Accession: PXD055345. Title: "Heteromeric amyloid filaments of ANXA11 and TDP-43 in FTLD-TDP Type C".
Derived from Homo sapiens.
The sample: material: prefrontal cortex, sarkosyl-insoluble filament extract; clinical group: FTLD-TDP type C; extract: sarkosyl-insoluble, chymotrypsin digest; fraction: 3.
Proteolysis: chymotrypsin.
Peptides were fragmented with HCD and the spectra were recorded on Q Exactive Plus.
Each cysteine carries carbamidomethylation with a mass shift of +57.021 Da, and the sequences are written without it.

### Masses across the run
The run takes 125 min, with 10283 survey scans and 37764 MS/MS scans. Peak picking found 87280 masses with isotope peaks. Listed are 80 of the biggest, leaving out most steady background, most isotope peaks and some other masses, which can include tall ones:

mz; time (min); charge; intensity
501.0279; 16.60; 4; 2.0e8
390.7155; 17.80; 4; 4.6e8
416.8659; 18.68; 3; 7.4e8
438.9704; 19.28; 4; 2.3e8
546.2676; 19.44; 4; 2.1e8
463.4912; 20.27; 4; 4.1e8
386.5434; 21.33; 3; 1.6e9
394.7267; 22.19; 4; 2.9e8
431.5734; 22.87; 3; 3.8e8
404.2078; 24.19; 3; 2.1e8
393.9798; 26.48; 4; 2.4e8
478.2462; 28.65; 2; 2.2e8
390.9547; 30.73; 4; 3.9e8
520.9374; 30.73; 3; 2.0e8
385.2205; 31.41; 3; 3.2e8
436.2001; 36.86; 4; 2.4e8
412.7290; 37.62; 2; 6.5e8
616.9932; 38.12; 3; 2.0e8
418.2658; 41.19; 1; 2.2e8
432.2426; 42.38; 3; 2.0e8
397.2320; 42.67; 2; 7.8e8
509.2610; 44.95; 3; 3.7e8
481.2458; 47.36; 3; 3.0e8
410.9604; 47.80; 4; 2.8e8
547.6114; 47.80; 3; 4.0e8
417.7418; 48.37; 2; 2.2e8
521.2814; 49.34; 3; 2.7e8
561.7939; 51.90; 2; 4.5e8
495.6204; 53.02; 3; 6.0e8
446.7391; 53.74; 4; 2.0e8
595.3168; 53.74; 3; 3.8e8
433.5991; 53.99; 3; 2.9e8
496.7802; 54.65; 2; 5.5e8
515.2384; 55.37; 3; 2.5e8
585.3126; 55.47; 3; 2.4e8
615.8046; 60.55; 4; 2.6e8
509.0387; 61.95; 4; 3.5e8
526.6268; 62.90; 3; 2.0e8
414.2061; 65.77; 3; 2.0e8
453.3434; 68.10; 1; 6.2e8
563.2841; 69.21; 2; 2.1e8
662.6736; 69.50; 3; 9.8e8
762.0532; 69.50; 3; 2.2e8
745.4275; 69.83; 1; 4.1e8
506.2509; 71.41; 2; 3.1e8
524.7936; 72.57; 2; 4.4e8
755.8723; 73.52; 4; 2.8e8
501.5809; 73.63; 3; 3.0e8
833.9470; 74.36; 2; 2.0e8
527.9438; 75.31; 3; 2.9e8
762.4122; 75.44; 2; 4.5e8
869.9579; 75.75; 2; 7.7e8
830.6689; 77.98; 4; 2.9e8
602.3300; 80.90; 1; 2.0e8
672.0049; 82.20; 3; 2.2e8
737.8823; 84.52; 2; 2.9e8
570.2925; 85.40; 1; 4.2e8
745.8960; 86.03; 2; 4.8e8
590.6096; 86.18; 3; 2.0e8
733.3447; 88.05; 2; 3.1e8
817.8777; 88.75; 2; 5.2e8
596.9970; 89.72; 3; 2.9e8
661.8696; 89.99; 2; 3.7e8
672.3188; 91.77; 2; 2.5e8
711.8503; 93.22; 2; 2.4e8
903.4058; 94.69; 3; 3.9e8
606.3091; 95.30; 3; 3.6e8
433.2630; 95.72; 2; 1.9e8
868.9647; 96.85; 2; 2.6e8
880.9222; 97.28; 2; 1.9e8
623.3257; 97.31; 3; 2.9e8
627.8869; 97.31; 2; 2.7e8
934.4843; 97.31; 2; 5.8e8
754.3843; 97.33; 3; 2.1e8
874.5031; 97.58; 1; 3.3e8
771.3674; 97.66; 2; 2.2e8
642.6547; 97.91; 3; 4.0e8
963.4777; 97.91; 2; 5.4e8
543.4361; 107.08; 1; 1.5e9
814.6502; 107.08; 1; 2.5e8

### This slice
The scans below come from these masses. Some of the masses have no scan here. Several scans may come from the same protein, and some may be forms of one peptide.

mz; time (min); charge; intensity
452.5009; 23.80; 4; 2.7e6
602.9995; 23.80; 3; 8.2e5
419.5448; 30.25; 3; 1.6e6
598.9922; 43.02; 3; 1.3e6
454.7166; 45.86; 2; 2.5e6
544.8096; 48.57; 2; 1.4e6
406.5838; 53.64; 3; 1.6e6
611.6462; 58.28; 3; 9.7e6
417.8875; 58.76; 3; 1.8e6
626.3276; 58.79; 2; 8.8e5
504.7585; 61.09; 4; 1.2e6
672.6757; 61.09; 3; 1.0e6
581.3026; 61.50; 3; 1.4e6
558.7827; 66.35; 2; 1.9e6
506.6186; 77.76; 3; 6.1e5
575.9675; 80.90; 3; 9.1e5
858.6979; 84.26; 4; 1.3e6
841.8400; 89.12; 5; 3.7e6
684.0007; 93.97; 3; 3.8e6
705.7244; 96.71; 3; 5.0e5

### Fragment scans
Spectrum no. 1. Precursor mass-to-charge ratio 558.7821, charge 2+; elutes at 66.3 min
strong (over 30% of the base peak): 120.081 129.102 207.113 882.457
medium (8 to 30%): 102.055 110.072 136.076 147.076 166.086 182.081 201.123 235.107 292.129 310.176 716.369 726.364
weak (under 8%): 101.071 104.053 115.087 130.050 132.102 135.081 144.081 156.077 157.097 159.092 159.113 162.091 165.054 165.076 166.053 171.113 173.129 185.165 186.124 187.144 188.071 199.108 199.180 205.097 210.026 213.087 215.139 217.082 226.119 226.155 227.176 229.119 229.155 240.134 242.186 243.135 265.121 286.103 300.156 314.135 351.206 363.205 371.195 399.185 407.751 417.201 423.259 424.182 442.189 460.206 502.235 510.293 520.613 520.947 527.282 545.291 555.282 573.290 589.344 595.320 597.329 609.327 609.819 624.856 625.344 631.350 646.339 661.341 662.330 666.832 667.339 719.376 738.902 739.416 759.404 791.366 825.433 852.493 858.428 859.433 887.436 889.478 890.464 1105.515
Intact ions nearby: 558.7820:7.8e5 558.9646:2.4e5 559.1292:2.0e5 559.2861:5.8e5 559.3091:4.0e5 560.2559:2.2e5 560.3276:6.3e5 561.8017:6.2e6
Best hit: SFGVESSIKY
Confidence: 0.99
Source protein: E3 ubiquitin-protein ligase UBR1 (UBR1, Q8IWV7)
Annotated peaks: 207.113 [a2], 120.081 [imm F], 882.457 [y8], 136.076 [imm Y], 235.107 [b2], 310.176 [y2], 292.129 [b3], 102.055 [imm E], 726.364 [y6], 182.081 [y1], 597.329 [y5], 825.433 [y7], 502.235 [b5-H2O], 423.259 [y3], 510.293 [y4], 417.201 [int. ESSI]

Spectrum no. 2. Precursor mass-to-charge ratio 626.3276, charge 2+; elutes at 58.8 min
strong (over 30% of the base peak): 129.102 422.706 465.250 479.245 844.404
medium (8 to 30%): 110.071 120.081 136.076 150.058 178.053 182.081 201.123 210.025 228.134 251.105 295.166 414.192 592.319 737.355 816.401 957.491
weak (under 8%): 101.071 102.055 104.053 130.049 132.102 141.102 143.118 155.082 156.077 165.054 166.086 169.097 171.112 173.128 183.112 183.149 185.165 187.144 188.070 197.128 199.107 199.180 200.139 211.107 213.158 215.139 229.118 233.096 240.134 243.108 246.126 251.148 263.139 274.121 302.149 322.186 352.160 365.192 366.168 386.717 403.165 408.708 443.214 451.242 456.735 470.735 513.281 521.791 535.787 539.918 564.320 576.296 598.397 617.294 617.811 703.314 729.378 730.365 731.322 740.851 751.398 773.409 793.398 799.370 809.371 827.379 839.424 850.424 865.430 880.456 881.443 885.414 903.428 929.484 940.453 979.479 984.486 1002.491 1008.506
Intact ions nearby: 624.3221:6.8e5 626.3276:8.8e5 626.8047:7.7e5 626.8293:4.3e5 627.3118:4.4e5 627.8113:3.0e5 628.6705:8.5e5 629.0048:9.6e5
Best hit: LNNHIHDILY
Confidence: 0.98
Source protein: DmX-like protein 2 (DMXL2, Q8TDJ6)
Annotated peaks: 422.706 [b7^2+], 844.404 [b7], 110.071 [imm H], 182.081 [y1], 957.491 [b8], 136.076 [imm Y], 295.166 [y2], 592.319 [b5], 228.134 [b2], 414.192 [b7-NH3^2+], 201.123 [int. DI-CO], 365.192 [b6^2+], 729.378 [b6], 200.139 [a2], 827.379 [b7-NH3], 470.735 [b8-NH3^2+], 535.787 [b9^2+], 617.811 [parent-NH3^2+], 251.148 [int. HI], 564.320 [a5], 211.107 [b2-NH3], 229.118 [int. DI]

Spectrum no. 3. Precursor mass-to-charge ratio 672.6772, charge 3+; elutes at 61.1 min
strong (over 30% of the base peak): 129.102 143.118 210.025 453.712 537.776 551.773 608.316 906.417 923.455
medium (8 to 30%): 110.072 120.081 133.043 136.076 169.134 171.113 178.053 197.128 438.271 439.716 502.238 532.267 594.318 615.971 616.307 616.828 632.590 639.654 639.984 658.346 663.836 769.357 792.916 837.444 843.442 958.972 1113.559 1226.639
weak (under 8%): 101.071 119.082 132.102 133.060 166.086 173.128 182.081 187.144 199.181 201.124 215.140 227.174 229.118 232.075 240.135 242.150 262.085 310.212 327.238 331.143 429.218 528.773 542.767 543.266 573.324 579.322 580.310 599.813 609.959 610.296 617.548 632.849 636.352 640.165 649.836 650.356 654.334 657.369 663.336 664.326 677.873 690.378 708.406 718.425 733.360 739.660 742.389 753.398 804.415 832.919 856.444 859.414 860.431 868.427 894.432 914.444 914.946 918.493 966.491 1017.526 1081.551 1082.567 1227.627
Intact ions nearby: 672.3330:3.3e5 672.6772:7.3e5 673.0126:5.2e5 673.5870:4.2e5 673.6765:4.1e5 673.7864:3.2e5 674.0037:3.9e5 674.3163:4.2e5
Best hit: VACTTEKIFEEKRELY
Confidence: 0.99
Source protein: DENN domain-containing protein 11 (DENND11, A4D1U4)
Annotated peaks: 923.455 [y14^2+], 143.118 [a2], 843.442 [y13^2+], 958.972 [y15^2+], 133.043 [imm C(cam)], 616.307 [y14^3+ isotope], 171.113 [b2], 1113.559 [y8], 792.916 [y12^2+], 615.971 [y14^3+], 639.984 [y15^3+ isotope], 120.081 [imm F], 136.076 [imm Y], 1226.639 [y9], 639.654 [y15^3+], 837.444 [y6], 914.946 [y14-NH3^2+], 966.491 [y7], 677.873 [y10^2+], 580.310 [y4], 708.406 [y5], 182.081 [y1], 914.444 [y14-H2O^2+], 331.143 [b3], 742.389 [y11^2+]

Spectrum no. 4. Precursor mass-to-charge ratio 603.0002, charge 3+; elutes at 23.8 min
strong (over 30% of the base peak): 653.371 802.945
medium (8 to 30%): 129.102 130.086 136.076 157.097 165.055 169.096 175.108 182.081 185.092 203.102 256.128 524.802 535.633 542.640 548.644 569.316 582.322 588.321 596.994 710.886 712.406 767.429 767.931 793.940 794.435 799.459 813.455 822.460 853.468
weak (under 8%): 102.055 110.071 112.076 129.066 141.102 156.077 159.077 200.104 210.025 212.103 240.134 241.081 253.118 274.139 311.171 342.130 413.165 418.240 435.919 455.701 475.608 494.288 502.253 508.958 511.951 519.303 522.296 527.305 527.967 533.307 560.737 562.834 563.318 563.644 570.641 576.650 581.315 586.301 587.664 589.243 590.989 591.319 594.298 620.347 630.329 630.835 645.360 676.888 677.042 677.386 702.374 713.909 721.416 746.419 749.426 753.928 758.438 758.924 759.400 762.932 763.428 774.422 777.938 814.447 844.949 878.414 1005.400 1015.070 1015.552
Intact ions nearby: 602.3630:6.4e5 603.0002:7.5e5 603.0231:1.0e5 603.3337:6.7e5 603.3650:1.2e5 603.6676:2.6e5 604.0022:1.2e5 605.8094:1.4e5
Best hit: TTAIDKEGRRAVKAGAY
Confidence: 0.99
Source protein: E3 ubiquitin-protein ligase UBR1 (UBR1, Q8IWV7)
Annotated peaks: 802.945 [y15^2+], 653.371 [y12^2+], 175.108 [a2], 182.081 [y1], 596.994 [parent-H2O^3+], 569.316 [y16^3+], 767.931 [y14^2+ isotope], 136.076 [imm Y], 535.633 [y15^3+], 853.468 [y16^2+], 767.429 [y14^2+], 203.102 [b2], 710.886 [y13^2+], 813.455 [b16^2+], 185.092 [b2-H2O], 794.435 [y15-NH3^2+], 256.128 [b3-H2O], 524.802 [y10^2+], 793.940 [y15-H2O^2+], 777.938 [b15^2+], 253.118 [y2], 274.139 [b3], 702.374 [y13-NH3^2+], 713.909 [b13^2+], 129.066 [int. AG], 418.240 [y8^2+], 844.949 [y16-NH3^2+], 749.426 [b14^2+], 102.055 [imm E], 511.951 [y14^3+], 200.104 [int. AGA], 502.253 [b5]

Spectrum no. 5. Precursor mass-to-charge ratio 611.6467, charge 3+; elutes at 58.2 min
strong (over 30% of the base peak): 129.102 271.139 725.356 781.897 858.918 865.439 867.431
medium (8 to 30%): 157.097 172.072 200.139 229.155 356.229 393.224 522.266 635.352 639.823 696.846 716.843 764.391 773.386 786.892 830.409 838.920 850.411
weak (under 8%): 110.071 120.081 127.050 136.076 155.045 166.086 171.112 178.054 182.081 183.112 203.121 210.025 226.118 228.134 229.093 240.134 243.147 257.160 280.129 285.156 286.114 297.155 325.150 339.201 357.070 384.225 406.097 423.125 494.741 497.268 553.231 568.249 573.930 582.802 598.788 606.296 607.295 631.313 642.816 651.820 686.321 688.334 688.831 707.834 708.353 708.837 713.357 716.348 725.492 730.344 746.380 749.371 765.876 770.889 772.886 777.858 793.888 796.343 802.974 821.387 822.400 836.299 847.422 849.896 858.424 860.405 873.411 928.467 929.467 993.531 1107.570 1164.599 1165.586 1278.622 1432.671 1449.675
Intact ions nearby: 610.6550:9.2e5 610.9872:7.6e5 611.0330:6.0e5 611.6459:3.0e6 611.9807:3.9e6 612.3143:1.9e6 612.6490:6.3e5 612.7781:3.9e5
Best hit: VGNLGNNGNKTELERAF
Confidence: 0.99
Source protein: Serine/arginine-rich splicing factor 3 (SRSF3, P84103)
Annotated peaks: 725.356 [y13^2+], 867.431 [y16^2+], 271.139 [b3], 129.102 [a2], 865.439 [y7], 781.897 [y14^2+], 858.918 [y16-NH3^2+], 157.097 [b2], 635.352 [y5], 764.391 [y6], 200.139 [int. NL-CO], 838.920 [y15^2+], 716.843 [y13-NH3^2+], 696.846 [y12^2+], 172.072 [int. GN], 522.266 [y4], 830.409 [y15-NH3^2+], 356.229 [a4], 393.224 [y3], 639.823 [y11^2+], 773.386 [y14-NH3^2+], 993.531 [y8], 1164.599 [y10], 384.225 [b4], 228.134 [int. NL], 120.081 [imm F], 285.156 [int. GNL], 582.802 [y10^2+], 858.424 [y16-H2O^2+], 716.348 [y13-H2O^2+], 166.086 [y1], 243.147 [a3], 688.831 [y12-NH3^2+ isotope], 1107.570 [y9], 746.380 [y6-H2O], 497.268 [y8^2+], 631.313 [y11-NH3^2+], 688.334 [y12-NH3^2+], 772.886 [y14-H2O^2+], 1432.671 [y13-NH3], 171.112 [int. LG], 286.114 [int. GNN], 847.422 [y7-H2O], 229.093 [int. NN]

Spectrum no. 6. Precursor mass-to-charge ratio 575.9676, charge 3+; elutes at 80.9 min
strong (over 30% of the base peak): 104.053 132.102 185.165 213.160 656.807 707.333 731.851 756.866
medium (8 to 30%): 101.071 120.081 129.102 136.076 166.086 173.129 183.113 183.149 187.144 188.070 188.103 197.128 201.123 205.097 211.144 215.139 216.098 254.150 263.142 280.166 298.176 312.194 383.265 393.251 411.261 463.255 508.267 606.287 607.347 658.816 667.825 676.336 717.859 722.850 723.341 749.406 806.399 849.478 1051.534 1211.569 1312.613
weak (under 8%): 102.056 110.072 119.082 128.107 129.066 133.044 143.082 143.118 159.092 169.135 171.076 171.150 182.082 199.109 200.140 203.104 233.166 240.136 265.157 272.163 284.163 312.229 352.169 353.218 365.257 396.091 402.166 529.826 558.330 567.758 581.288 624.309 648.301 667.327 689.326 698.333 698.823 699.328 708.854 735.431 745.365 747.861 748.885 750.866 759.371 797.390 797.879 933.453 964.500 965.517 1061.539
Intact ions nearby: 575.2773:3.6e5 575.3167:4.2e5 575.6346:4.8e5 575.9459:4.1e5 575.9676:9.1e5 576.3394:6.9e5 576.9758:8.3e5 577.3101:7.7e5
Best hit: LVVTTCSDNKVRFW with an M+1 precursor
Confidence: 0.99
Source protein: DmX-like protein 2 (DMXL2, Q8TDJ6)
Annotated peaks: 185.165 [a2], 756.866 [y12^2+], 213.160 [b2], 707.333 [y11^2+], 656.807 [y10^2+], 120.081 [imm F], 606.287 [y9^2+], 1051.534 [y8], 508.267 [y3], 1211.569 [y9], 806.399 [y13^2+], 205.097 [y1], 1312.613 [y10], 849.478 [y6], 964.500 [y7], 648.301 [y10-NH3^2+], 747.861 [y12-H2O^2+], 159.092 [imm W], 133.044 [imm C(cam)], 735.431 [y5], 797.390 [y13-H2O^2+], 352.169 [y2], 699.328 [y11-NH3^2+ isotope], 698.333 [y11-H2O^2+], 312.229 [b3], 698.823 [y11-NH3^2+]

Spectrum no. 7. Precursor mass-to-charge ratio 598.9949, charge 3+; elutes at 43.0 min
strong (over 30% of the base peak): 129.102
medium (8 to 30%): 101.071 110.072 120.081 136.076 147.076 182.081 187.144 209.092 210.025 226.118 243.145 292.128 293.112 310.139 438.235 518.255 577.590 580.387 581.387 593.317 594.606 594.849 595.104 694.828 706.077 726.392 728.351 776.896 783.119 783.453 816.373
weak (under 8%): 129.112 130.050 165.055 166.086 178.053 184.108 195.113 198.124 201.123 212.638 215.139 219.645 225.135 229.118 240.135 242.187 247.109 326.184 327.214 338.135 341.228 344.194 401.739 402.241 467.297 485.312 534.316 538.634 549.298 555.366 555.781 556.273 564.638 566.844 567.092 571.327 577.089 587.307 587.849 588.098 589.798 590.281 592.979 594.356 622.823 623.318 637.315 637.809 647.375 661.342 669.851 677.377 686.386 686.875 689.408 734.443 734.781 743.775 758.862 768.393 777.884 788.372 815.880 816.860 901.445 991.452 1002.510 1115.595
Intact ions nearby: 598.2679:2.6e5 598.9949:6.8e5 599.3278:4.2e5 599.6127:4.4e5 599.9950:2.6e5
Best hit: NKTISTKDQDLIKQY
Confidence: 0.90
Source protein: E3 ubiquitin-protein ligase UBR1 (UBR1, Q8IWV7)
Annotated peaks: 292.128 [y2-H2O], 226.118 [b2-NH3], 243.145 [b2], 136.076 [imm Y], 310.139 [y2], 293.112 [y2-NH3], 438.235 [y3], 182.081 [y1], 101.071 [imm Q], 593.317 [parent-NH3^3+], 726.392 [y12^2+], 669.851 [y11^2+], 622.823 [b11^2+], 344.194 [b3], 768.393 [y13-NH3^2+], 661.342 [y11-NH3^2+], 225.135 [b2-H2O], 647.375 [y5-NH3], 326.184 [b3-H2O]

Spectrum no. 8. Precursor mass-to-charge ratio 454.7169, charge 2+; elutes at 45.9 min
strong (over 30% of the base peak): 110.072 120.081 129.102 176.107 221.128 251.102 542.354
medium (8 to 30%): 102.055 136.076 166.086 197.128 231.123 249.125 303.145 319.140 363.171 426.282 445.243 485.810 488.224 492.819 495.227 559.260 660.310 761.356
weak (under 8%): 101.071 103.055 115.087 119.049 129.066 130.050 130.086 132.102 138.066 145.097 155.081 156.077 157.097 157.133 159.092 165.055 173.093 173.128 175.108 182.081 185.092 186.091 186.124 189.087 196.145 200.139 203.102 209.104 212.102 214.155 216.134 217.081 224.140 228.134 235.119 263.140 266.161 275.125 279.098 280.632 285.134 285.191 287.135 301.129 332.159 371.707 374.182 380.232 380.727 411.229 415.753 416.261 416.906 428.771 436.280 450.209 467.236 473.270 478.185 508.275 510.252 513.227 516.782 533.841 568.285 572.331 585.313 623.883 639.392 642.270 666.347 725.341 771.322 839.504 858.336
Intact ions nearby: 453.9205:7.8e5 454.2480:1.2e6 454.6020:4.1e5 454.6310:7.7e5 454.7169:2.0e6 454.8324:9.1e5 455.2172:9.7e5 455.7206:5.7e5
Best hit: FTTANAHF
Confidence: 0.99
Source protein: DmX-like protein 2 (DMXL2, Q8TDJ6)
Annotated peaks: 120.081 [imm F], 110.072 [imm H], 221.128 [a2], 303.145 [y2], 660.310 [y6], 166.086 [y1], 363.171 [b7-H2O^2+], 761.356 [y7], 559.260 [y5], 488.224 [y4], 249.125 [b2], 374.182 [y3], 725.341 [b7-H2O], 285.134 [y2-H2O], 332.159 [b3-H2O], 287.135 [int. TAN]

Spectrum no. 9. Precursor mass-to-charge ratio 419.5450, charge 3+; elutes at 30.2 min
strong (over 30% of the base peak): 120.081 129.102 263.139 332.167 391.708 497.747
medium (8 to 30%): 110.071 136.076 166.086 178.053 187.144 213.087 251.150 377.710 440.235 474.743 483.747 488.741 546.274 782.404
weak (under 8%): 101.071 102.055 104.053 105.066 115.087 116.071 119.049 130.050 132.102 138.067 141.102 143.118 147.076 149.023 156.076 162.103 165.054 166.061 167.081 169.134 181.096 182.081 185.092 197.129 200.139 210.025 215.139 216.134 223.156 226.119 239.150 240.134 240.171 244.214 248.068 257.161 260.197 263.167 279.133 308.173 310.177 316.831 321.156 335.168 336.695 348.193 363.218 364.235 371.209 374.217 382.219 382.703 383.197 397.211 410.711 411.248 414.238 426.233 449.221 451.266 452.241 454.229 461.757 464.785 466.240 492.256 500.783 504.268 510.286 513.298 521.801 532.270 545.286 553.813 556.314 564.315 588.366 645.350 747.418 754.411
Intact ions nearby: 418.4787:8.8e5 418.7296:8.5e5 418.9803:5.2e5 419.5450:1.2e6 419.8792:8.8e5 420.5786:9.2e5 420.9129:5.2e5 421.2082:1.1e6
Best hit: SCKRLHPDPF
Confidence: 0.99
Source protein: DmX-like protein 2 (DMXL2, Q8TDJ6)
Annotated peaks: 497.747 [b8^2+], 391.708 [b6^2+], 120.081 [imm F], 263.139 [y2], 110.071 [imm H], 213.087 [int. PD], 166.086 [y1], 782.404 [b6], 546.274 [b9^2+], 488.741 [b8-H2O^2+], 251.150 [int. LH], 440.235 [b7^2+], 223.156 [int. LH-CO], 382.703 [b6-H2O^2+], 754.411 [a6], 532.270 [b4], 185.092 [int. PD-CO], 383.197 [b6-NH3^2+], 504.268 [a4], 645.350 [b5], 248.068 [b2]

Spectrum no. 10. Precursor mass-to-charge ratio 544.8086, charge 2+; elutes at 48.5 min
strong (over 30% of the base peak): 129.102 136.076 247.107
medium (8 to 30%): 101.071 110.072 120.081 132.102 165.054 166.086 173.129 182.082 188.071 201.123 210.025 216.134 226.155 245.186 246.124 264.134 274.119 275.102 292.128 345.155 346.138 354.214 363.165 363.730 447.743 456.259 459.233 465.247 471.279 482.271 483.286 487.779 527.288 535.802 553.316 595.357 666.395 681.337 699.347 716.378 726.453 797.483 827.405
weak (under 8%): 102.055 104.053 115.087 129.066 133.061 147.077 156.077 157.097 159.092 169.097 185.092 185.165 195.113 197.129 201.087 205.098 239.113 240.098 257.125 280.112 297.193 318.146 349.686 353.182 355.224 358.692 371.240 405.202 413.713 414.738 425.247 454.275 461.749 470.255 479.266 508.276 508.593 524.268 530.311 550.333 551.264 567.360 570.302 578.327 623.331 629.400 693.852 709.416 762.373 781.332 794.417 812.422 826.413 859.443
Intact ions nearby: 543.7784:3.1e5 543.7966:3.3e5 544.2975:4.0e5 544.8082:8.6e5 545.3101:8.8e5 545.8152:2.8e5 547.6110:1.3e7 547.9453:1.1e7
Best hit: QYAPKQQLL
Confidence: 0.99
Source protein: DmX-like protein 2 (DMXL2, Q8TDJ6)
Annotated peaks: 136.076 [imm Y], 101.071 [a1], 726.453 [y6], 264.134 [a2], 595.357 [int. PKQQL], 132.102 [y1], 535.802 [parent-H2O^2+], 345.155 [b3-H2O], 482.271 [int. PKQQ], 827.405 [b7-NH3], 797.483 [y7], 274.119 [b2-H2O], 363.165 [b3], 245.186 [y2], 292.128 [b2], 275.102 [b2-NH3], 699.347 [b6-NH3], 354.214 [int. PKQ], 346.138 [b3-NH3], 716.378 [b6], 363.730 [y6^2+], 413.713 [b7-H2O^2+], 479.266 [b8^2+], 470.255 [b8-H2O^2+], 709.416 [y6-NH3], 826.413 [b7-H2O], 629.400 [y5], 349.686 [b6-H2O^2+], 297.193 [int. APK], 570.302 [b5-H2O], 358.692 [b6^2+]

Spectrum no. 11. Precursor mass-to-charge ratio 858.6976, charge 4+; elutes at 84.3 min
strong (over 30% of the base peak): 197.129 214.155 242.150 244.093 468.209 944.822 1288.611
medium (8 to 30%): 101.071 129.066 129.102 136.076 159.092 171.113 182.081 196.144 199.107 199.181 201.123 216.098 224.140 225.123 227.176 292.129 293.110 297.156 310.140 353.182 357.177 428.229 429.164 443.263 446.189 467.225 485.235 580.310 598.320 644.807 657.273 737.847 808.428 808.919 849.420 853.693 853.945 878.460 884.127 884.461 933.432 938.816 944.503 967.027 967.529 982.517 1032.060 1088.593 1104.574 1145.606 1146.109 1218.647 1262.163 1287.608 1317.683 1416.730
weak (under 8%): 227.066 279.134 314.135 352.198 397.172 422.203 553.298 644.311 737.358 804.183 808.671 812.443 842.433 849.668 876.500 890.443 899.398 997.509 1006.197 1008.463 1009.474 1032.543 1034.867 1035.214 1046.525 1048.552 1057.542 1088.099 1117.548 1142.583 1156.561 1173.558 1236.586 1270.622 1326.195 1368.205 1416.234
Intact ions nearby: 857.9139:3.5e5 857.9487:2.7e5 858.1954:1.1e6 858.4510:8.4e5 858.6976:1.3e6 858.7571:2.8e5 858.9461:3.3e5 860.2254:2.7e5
Best hit: QIQDIPTDDIDLEPEKRENKSKVINLSQY with an M+3 precursor
Confidence: 0.85
Competing matches: none of these - 0.15
Source protein: DmX-like protein 2 (DMXL2, Q8TDJ6)
Annotated peaks: 214.155 [a2], 468.209 [b4-NH3], 242.150 [b2], 353.182 [b3-NH3], 967.529 [y16^2+ isotope], 580.310 [b5-H2O], 1416.730 [y24^2+ isotope], 429.164 [int. PTDD], 101.071 [a1], 292.129 [y2-H2O], 1146.109 [y19^2+ isotope], 357.177 [int. IQD], 293.110 [y2-NH3], 853.693 [parent-NH3^4+], 657.273 [int. PTDDID], 967.027 [y16^2+], 853.945 [parent-NH3^4+ isotope], 467.225 [b4-H2O], 224.140 [b2-H2O], 310.140 [y2], 225.123 [b2-NH3], 182.081 [y1], 485.235 [b4], 878.460 [y22^3+], 1145.606 [y19^2+], 136.076 [imm Y], 598.320 [b5], 1088.593 [y18^2+ isotope], 314.135 [int. PTD], 1416.234 [y24^2+], 1009.474 [b9-H2O isotope], 1008.463 [b9-H2O], 352.198 [b3-H2O], 1236.586 [b11-H2O], 1088.099 [y18^2+], 397.172 [y3]

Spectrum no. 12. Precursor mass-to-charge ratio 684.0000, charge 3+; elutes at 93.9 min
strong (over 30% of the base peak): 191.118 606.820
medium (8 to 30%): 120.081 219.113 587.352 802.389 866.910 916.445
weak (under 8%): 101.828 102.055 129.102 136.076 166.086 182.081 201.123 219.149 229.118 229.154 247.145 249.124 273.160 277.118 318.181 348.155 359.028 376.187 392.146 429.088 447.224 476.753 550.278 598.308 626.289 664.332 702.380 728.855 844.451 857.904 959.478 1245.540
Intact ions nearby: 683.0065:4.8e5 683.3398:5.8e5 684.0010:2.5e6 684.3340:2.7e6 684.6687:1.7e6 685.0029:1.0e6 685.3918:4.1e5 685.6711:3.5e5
Best hit: AFVEFEDPRDAADAVREL
Confidence: 0.99
Source protein: Serine/arginine-rich splicing factor 3 (SRSF3, P84103)
Annotated peaks: 606.820 [y11^2+], 191.118 [a2], 219.113 [b2], 120.081 [imm F], 866.910 [y15^2+], 916.445 [y16^2+], 802.389 [y14^2+], 587.352 [y5], 229.118 [int. VE], 318.181 [b3], 201.123 [int. VE-CO], 626.289 [int. PRDAAD], 857.904 [y15-H2O^2+], 728.855 [y13^2+], 219.149 [int. FV-CO], 447.224 [b4], 844.451 [y8], 598.308 [y11-NH3^2+], 376.187 [int. FVE], 247.145 [int. FV], 664.332 [y12^2+], 959.478 [y9], 102.055 [imm E], 392.146 [int. FED], 702.380 [y6], 277.118 [int. EF], 249.124 [int. EF-CO]

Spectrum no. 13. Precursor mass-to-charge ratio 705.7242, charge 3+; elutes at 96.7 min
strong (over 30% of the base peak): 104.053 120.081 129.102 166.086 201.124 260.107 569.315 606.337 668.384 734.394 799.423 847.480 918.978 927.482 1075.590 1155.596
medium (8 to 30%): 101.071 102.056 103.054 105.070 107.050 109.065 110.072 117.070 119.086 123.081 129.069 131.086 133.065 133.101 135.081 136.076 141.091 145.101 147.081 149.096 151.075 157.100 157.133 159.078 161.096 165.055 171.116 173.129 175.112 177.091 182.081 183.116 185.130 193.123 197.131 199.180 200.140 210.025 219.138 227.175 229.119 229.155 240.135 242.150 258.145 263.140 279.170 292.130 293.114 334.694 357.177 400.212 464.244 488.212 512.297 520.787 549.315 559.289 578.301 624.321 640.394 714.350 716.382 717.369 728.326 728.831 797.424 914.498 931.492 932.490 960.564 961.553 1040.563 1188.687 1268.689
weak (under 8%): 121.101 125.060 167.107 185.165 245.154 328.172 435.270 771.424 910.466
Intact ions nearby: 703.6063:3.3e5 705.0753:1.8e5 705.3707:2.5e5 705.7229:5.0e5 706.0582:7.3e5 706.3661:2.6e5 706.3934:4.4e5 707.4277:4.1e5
Best hit: RNIGAGVMQIDIIQGNRLF
Confidence: 0.99
Source protein: DmX-like protein 2 (DMXL2, Q8TDJ6)
Annotated peaks: 120.081 [imm F], 668.384 [b7], 606.337 [y5], 166.086 [y1], 734.394 [y6], 1155.596 [b11], 847.480 [y7], 927.482 [b9], 104.053 [imm M], 799.423 [b8], 1075.590 [y9], 260.107 [int. MQ], 201.124 [int. ID-CO], 569.315 [b6], 101.071 [imm Q], 199.180 [int. II-CO], 227.175 [int. II], 229.119 [int. ID], 960.564 [y8], 717.369 [y6-NH3], 279.170 [y2], 914.498 [y17-NH3^2+], 464.244 [b9^2+], 512.297 [b5], 578.301 [b11^2+], 1268.689 [b12], 357.177 [int. QID], 1040.563 [b10], 334.694 [b7^2+], 549.315 [y4], 400.212 [b8^2+], 242.150 [int. QI], 520.787 [b10^2+], 771.424 [a8], 435.270 [y3], 328.172 [int. GNR]

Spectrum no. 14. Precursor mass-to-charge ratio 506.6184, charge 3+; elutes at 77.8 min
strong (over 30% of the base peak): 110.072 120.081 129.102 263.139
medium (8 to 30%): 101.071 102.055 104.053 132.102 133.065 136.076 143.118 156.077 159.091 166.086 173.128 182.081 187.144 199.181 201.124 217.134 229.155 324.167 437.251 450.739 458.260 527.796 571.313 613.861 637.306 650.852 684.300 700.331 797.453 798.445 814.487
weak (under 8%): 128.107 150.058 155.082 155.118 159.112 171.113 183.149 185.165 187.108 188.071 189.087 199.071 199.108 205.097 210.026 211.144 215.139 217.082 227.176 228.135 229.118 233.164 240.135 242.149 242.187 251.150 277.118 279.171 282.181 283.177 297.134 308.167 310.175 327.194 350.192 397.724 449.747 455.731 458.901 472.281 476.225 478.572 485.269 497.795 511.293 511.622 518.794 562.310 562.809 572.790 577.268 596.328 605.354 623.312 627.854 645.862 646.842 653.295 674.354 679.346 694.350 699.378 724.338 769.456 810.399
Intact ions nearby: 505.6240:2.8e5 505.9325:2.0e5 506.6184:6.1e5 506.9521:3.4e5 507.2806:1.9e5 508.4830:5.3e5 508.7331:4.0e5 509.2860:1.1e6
Best hit: KLQDQALKESIPF with an M+1 precursor
Confidence: 0.99
Source protein: Septin-4 (SEPTIN4, O43236)
Annotated peaks: 263.139 [y2], 120.081 [imm F], 166.086 [y1], 797.453 [b7], 102.055 [imm E], 571.313 [b10^2+], 101.071 [imm Q], 458.260 [int. LKES], 527.796 [b9^2+], 562.809 [b10-NH3^2+], 485.269 [b4], 562.310 [b10-H2O^2+], 242.187 [b2], 769.456 [a7], 518.794 [b9-H2O^2+], 627.854 [b11^2+]

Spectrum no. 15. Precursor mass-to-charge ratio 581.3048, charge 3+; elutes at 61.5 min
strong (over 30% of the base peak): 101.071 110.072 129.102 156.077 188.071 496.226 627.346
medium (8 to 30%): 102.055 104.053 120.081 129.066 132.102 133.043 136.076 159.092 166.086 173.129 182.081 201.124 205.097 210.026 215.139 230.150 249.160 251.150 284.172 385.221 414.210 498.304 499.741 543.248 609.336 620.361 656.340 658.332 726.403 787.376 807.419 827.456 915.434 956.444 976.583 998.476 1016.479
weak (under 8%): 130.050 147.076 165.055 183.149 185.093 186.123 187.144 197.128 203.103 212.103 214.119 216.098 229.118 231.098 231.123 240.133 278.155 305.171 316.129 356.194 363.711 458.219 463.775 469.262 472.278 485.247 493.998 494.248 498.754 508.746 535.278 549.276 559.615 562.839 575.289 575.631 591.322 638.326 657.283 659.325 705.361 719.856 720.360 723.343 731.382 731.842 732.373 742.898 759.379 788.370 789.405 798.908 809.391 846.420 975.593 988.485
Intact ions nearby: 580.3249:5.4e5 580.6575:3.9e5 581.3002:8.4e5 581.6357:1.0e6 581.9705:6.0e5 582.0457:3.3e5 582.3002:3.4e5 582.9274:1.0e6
Best hit: GAEERIMQTVEITKH
Confidence: 0.90
Source protein: Septin-4 (SEPTIN4, O43236)
Annotated peaks: 156.077 [y1], 101.071 [a2], 110.072 [imm H], 627.346 [y5], 129.066 [b2], 787.376 [b7], 102.055 [imm E], 498.304 [y4], 104.053 [imm M], 915.434 [b8], 807.419 [y13^2+], 385.221 [y3], 656.340 [b6], 1016.479 [b9], 499.741 [b9-H2O^2+], 543.248 [b5], 827.456 [y7], 609.336 [y5-H2O], 284.172 [y2], 998.476 [b9-H2O], 742.898 [y12^2+], 508.746 [b9^2+], 469.262 [y8-H2O^2+], 638.326 [b6-H2O], 575.631 [parent-NH3^3+], 759.379 [a7], 305.171 [y5-H2O^2+], 549.276 [b10-H2O^2+], 363.711 [y6^2+], 798.908 [y13-NH3^2+], 535.278 [y9-NH3^2+], 988.485 [a9], 591.322 [y10-H2O^2+], 458.219 [b8^2+], 472.278 [int. EITK]

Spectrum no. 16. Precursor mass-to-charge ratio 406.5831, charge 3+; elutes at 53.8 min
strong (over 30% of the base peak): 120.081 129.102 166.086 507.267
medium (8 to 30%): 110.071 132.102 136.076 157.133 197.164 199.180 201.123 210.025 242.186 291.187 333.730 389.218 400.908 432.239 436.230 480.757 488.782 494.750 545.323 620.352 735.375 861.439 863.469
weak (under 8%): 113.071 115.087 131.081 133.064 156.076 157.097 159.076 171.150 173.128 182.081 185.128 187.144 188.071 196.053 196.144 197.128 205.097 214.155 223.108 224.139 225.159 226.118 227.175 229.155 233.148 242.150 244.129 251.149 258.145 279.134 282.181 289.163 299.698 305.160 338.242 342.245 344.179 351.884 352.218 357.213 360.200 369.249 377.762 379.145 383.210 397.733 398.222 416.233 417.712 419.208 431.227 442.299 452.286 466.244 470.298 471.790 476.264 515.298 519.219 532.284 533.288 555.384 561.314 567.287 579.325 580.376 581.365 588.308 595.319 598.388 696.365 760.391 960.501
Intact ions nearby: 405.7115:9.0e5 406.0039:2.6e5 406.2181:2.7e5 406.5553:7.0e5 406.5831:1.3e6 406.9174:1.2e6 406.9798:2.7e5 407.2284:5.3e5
Best hit: KILKDIANRF
Confidence: 0.90
Source protein: Isoleucine--tRNA ligase, mitochondrial (IARS2, Q9NSE4)
Annotated peaks: 507.267 [y4], 166.086 [y1], 120.081 [imm F], 735.375 [y6], 620.352 [y5], 436.230 [y3], 400.908 [parent-NH3^3+], 432.239 [y7^2+], 291.187 [b5-NH3^2+], 545.323 [y9^2+], 863.469 [y7], 488.782 [y8^2+], 242.186 [b2], 225.159 [b2-NH3], 357.213 [int. LKD], 581.365 [b5-NH3], 470.298 [int. ILKD], 598.388 [b5], 305.160 [y2-NH3], 338.242 [b3-NH3], 580.376 [b5-H2O], 299.698 [b5^2+], 419.208 [y3-NH3]

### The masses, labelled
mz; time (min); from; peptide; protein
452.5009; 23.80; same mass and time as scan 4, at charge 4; TTAIDKEGRRAVKAGAY; UBR1
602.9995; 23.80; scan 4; TTAIDKEGRRAVKAGAY; UBR1
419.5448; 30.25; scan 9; SCKRLHPDPF; DMXL2
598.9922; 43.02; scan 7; NKTISTKDQDLIKQY; UBR1
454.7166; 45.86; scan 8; FTTANAHF; DMXL2
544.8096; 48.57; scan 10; QYAPKQQLL; DMXL2
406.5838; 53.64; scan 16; KILKDIANRF; IARS2
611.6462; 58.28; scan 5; VGNLGNNGNKTELERAF; SRSF3
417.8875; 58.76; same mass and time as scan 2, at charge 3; LNNHIHDILY; DMXL2
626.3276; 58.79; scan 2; LNNHIHDILY; DMXL2
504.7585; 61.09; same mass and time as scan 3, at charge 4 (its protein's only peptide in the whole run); VACTTEKIFEEKRELY; DENND11 (rests on one peptide)
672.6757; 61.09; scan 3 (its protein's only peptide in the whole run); VACTTEKIFEEKRELY; DENND11 (rests on one peptide)
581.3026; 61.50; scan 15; GAEERIMQTVEITKH; SEPTIN4
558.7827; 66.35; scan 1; SFGVESSIKY; UBR1
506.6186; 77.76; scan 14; KLQDQALKESIPF with an M+1 precursor; SEPTIN4
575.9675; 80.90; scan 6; LVVTTCSDNKVRFW with an M+1 precursor; DMXL2
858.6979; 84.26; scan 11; QIQDIPTDDIDLEPEKRENKSKVINLSQY with an M+3 precursor; DMXL2
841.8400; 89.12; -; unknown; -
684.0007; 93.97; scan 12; AFVEFEDPRDAADAVREL; SRSF3
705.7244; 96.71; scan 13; RNIGAGVMQIDIIQGNRLF; DMXL2

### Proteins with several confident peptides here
- Scans 1, 4 and 7: 3 peptides of E3 ubiquitin-protein ligase UBR1 (UBR1, Q8IWV7). These scans cover residues 260-276, 722-736 and 1277-1286 of its 1749 residues.
- Scans 2, 6, 8, 9, 10, 11 and 13: 7 peptides of DmX-like protein 2 (DMXL2, Q8TDJ6). These scans cover residues 1014-1027, 1473-1501, 1787-1796, 1886-1893, 2226-2235, 2907-2915 and 2991-3009 of its 3036 residues.
- Scans 5 and 12: 2 peptides of Serine/arginine-rich splicing factor 3 (SRSF3, P84103). These scans cover residues 14-30 and 49-66 of its 164 residues.
- Scans 14 and 15: 2 peptides of Septin-4 (SEPTIN4, O43236). These scans cover residues 177-191 and 332-344 of its 478 residues.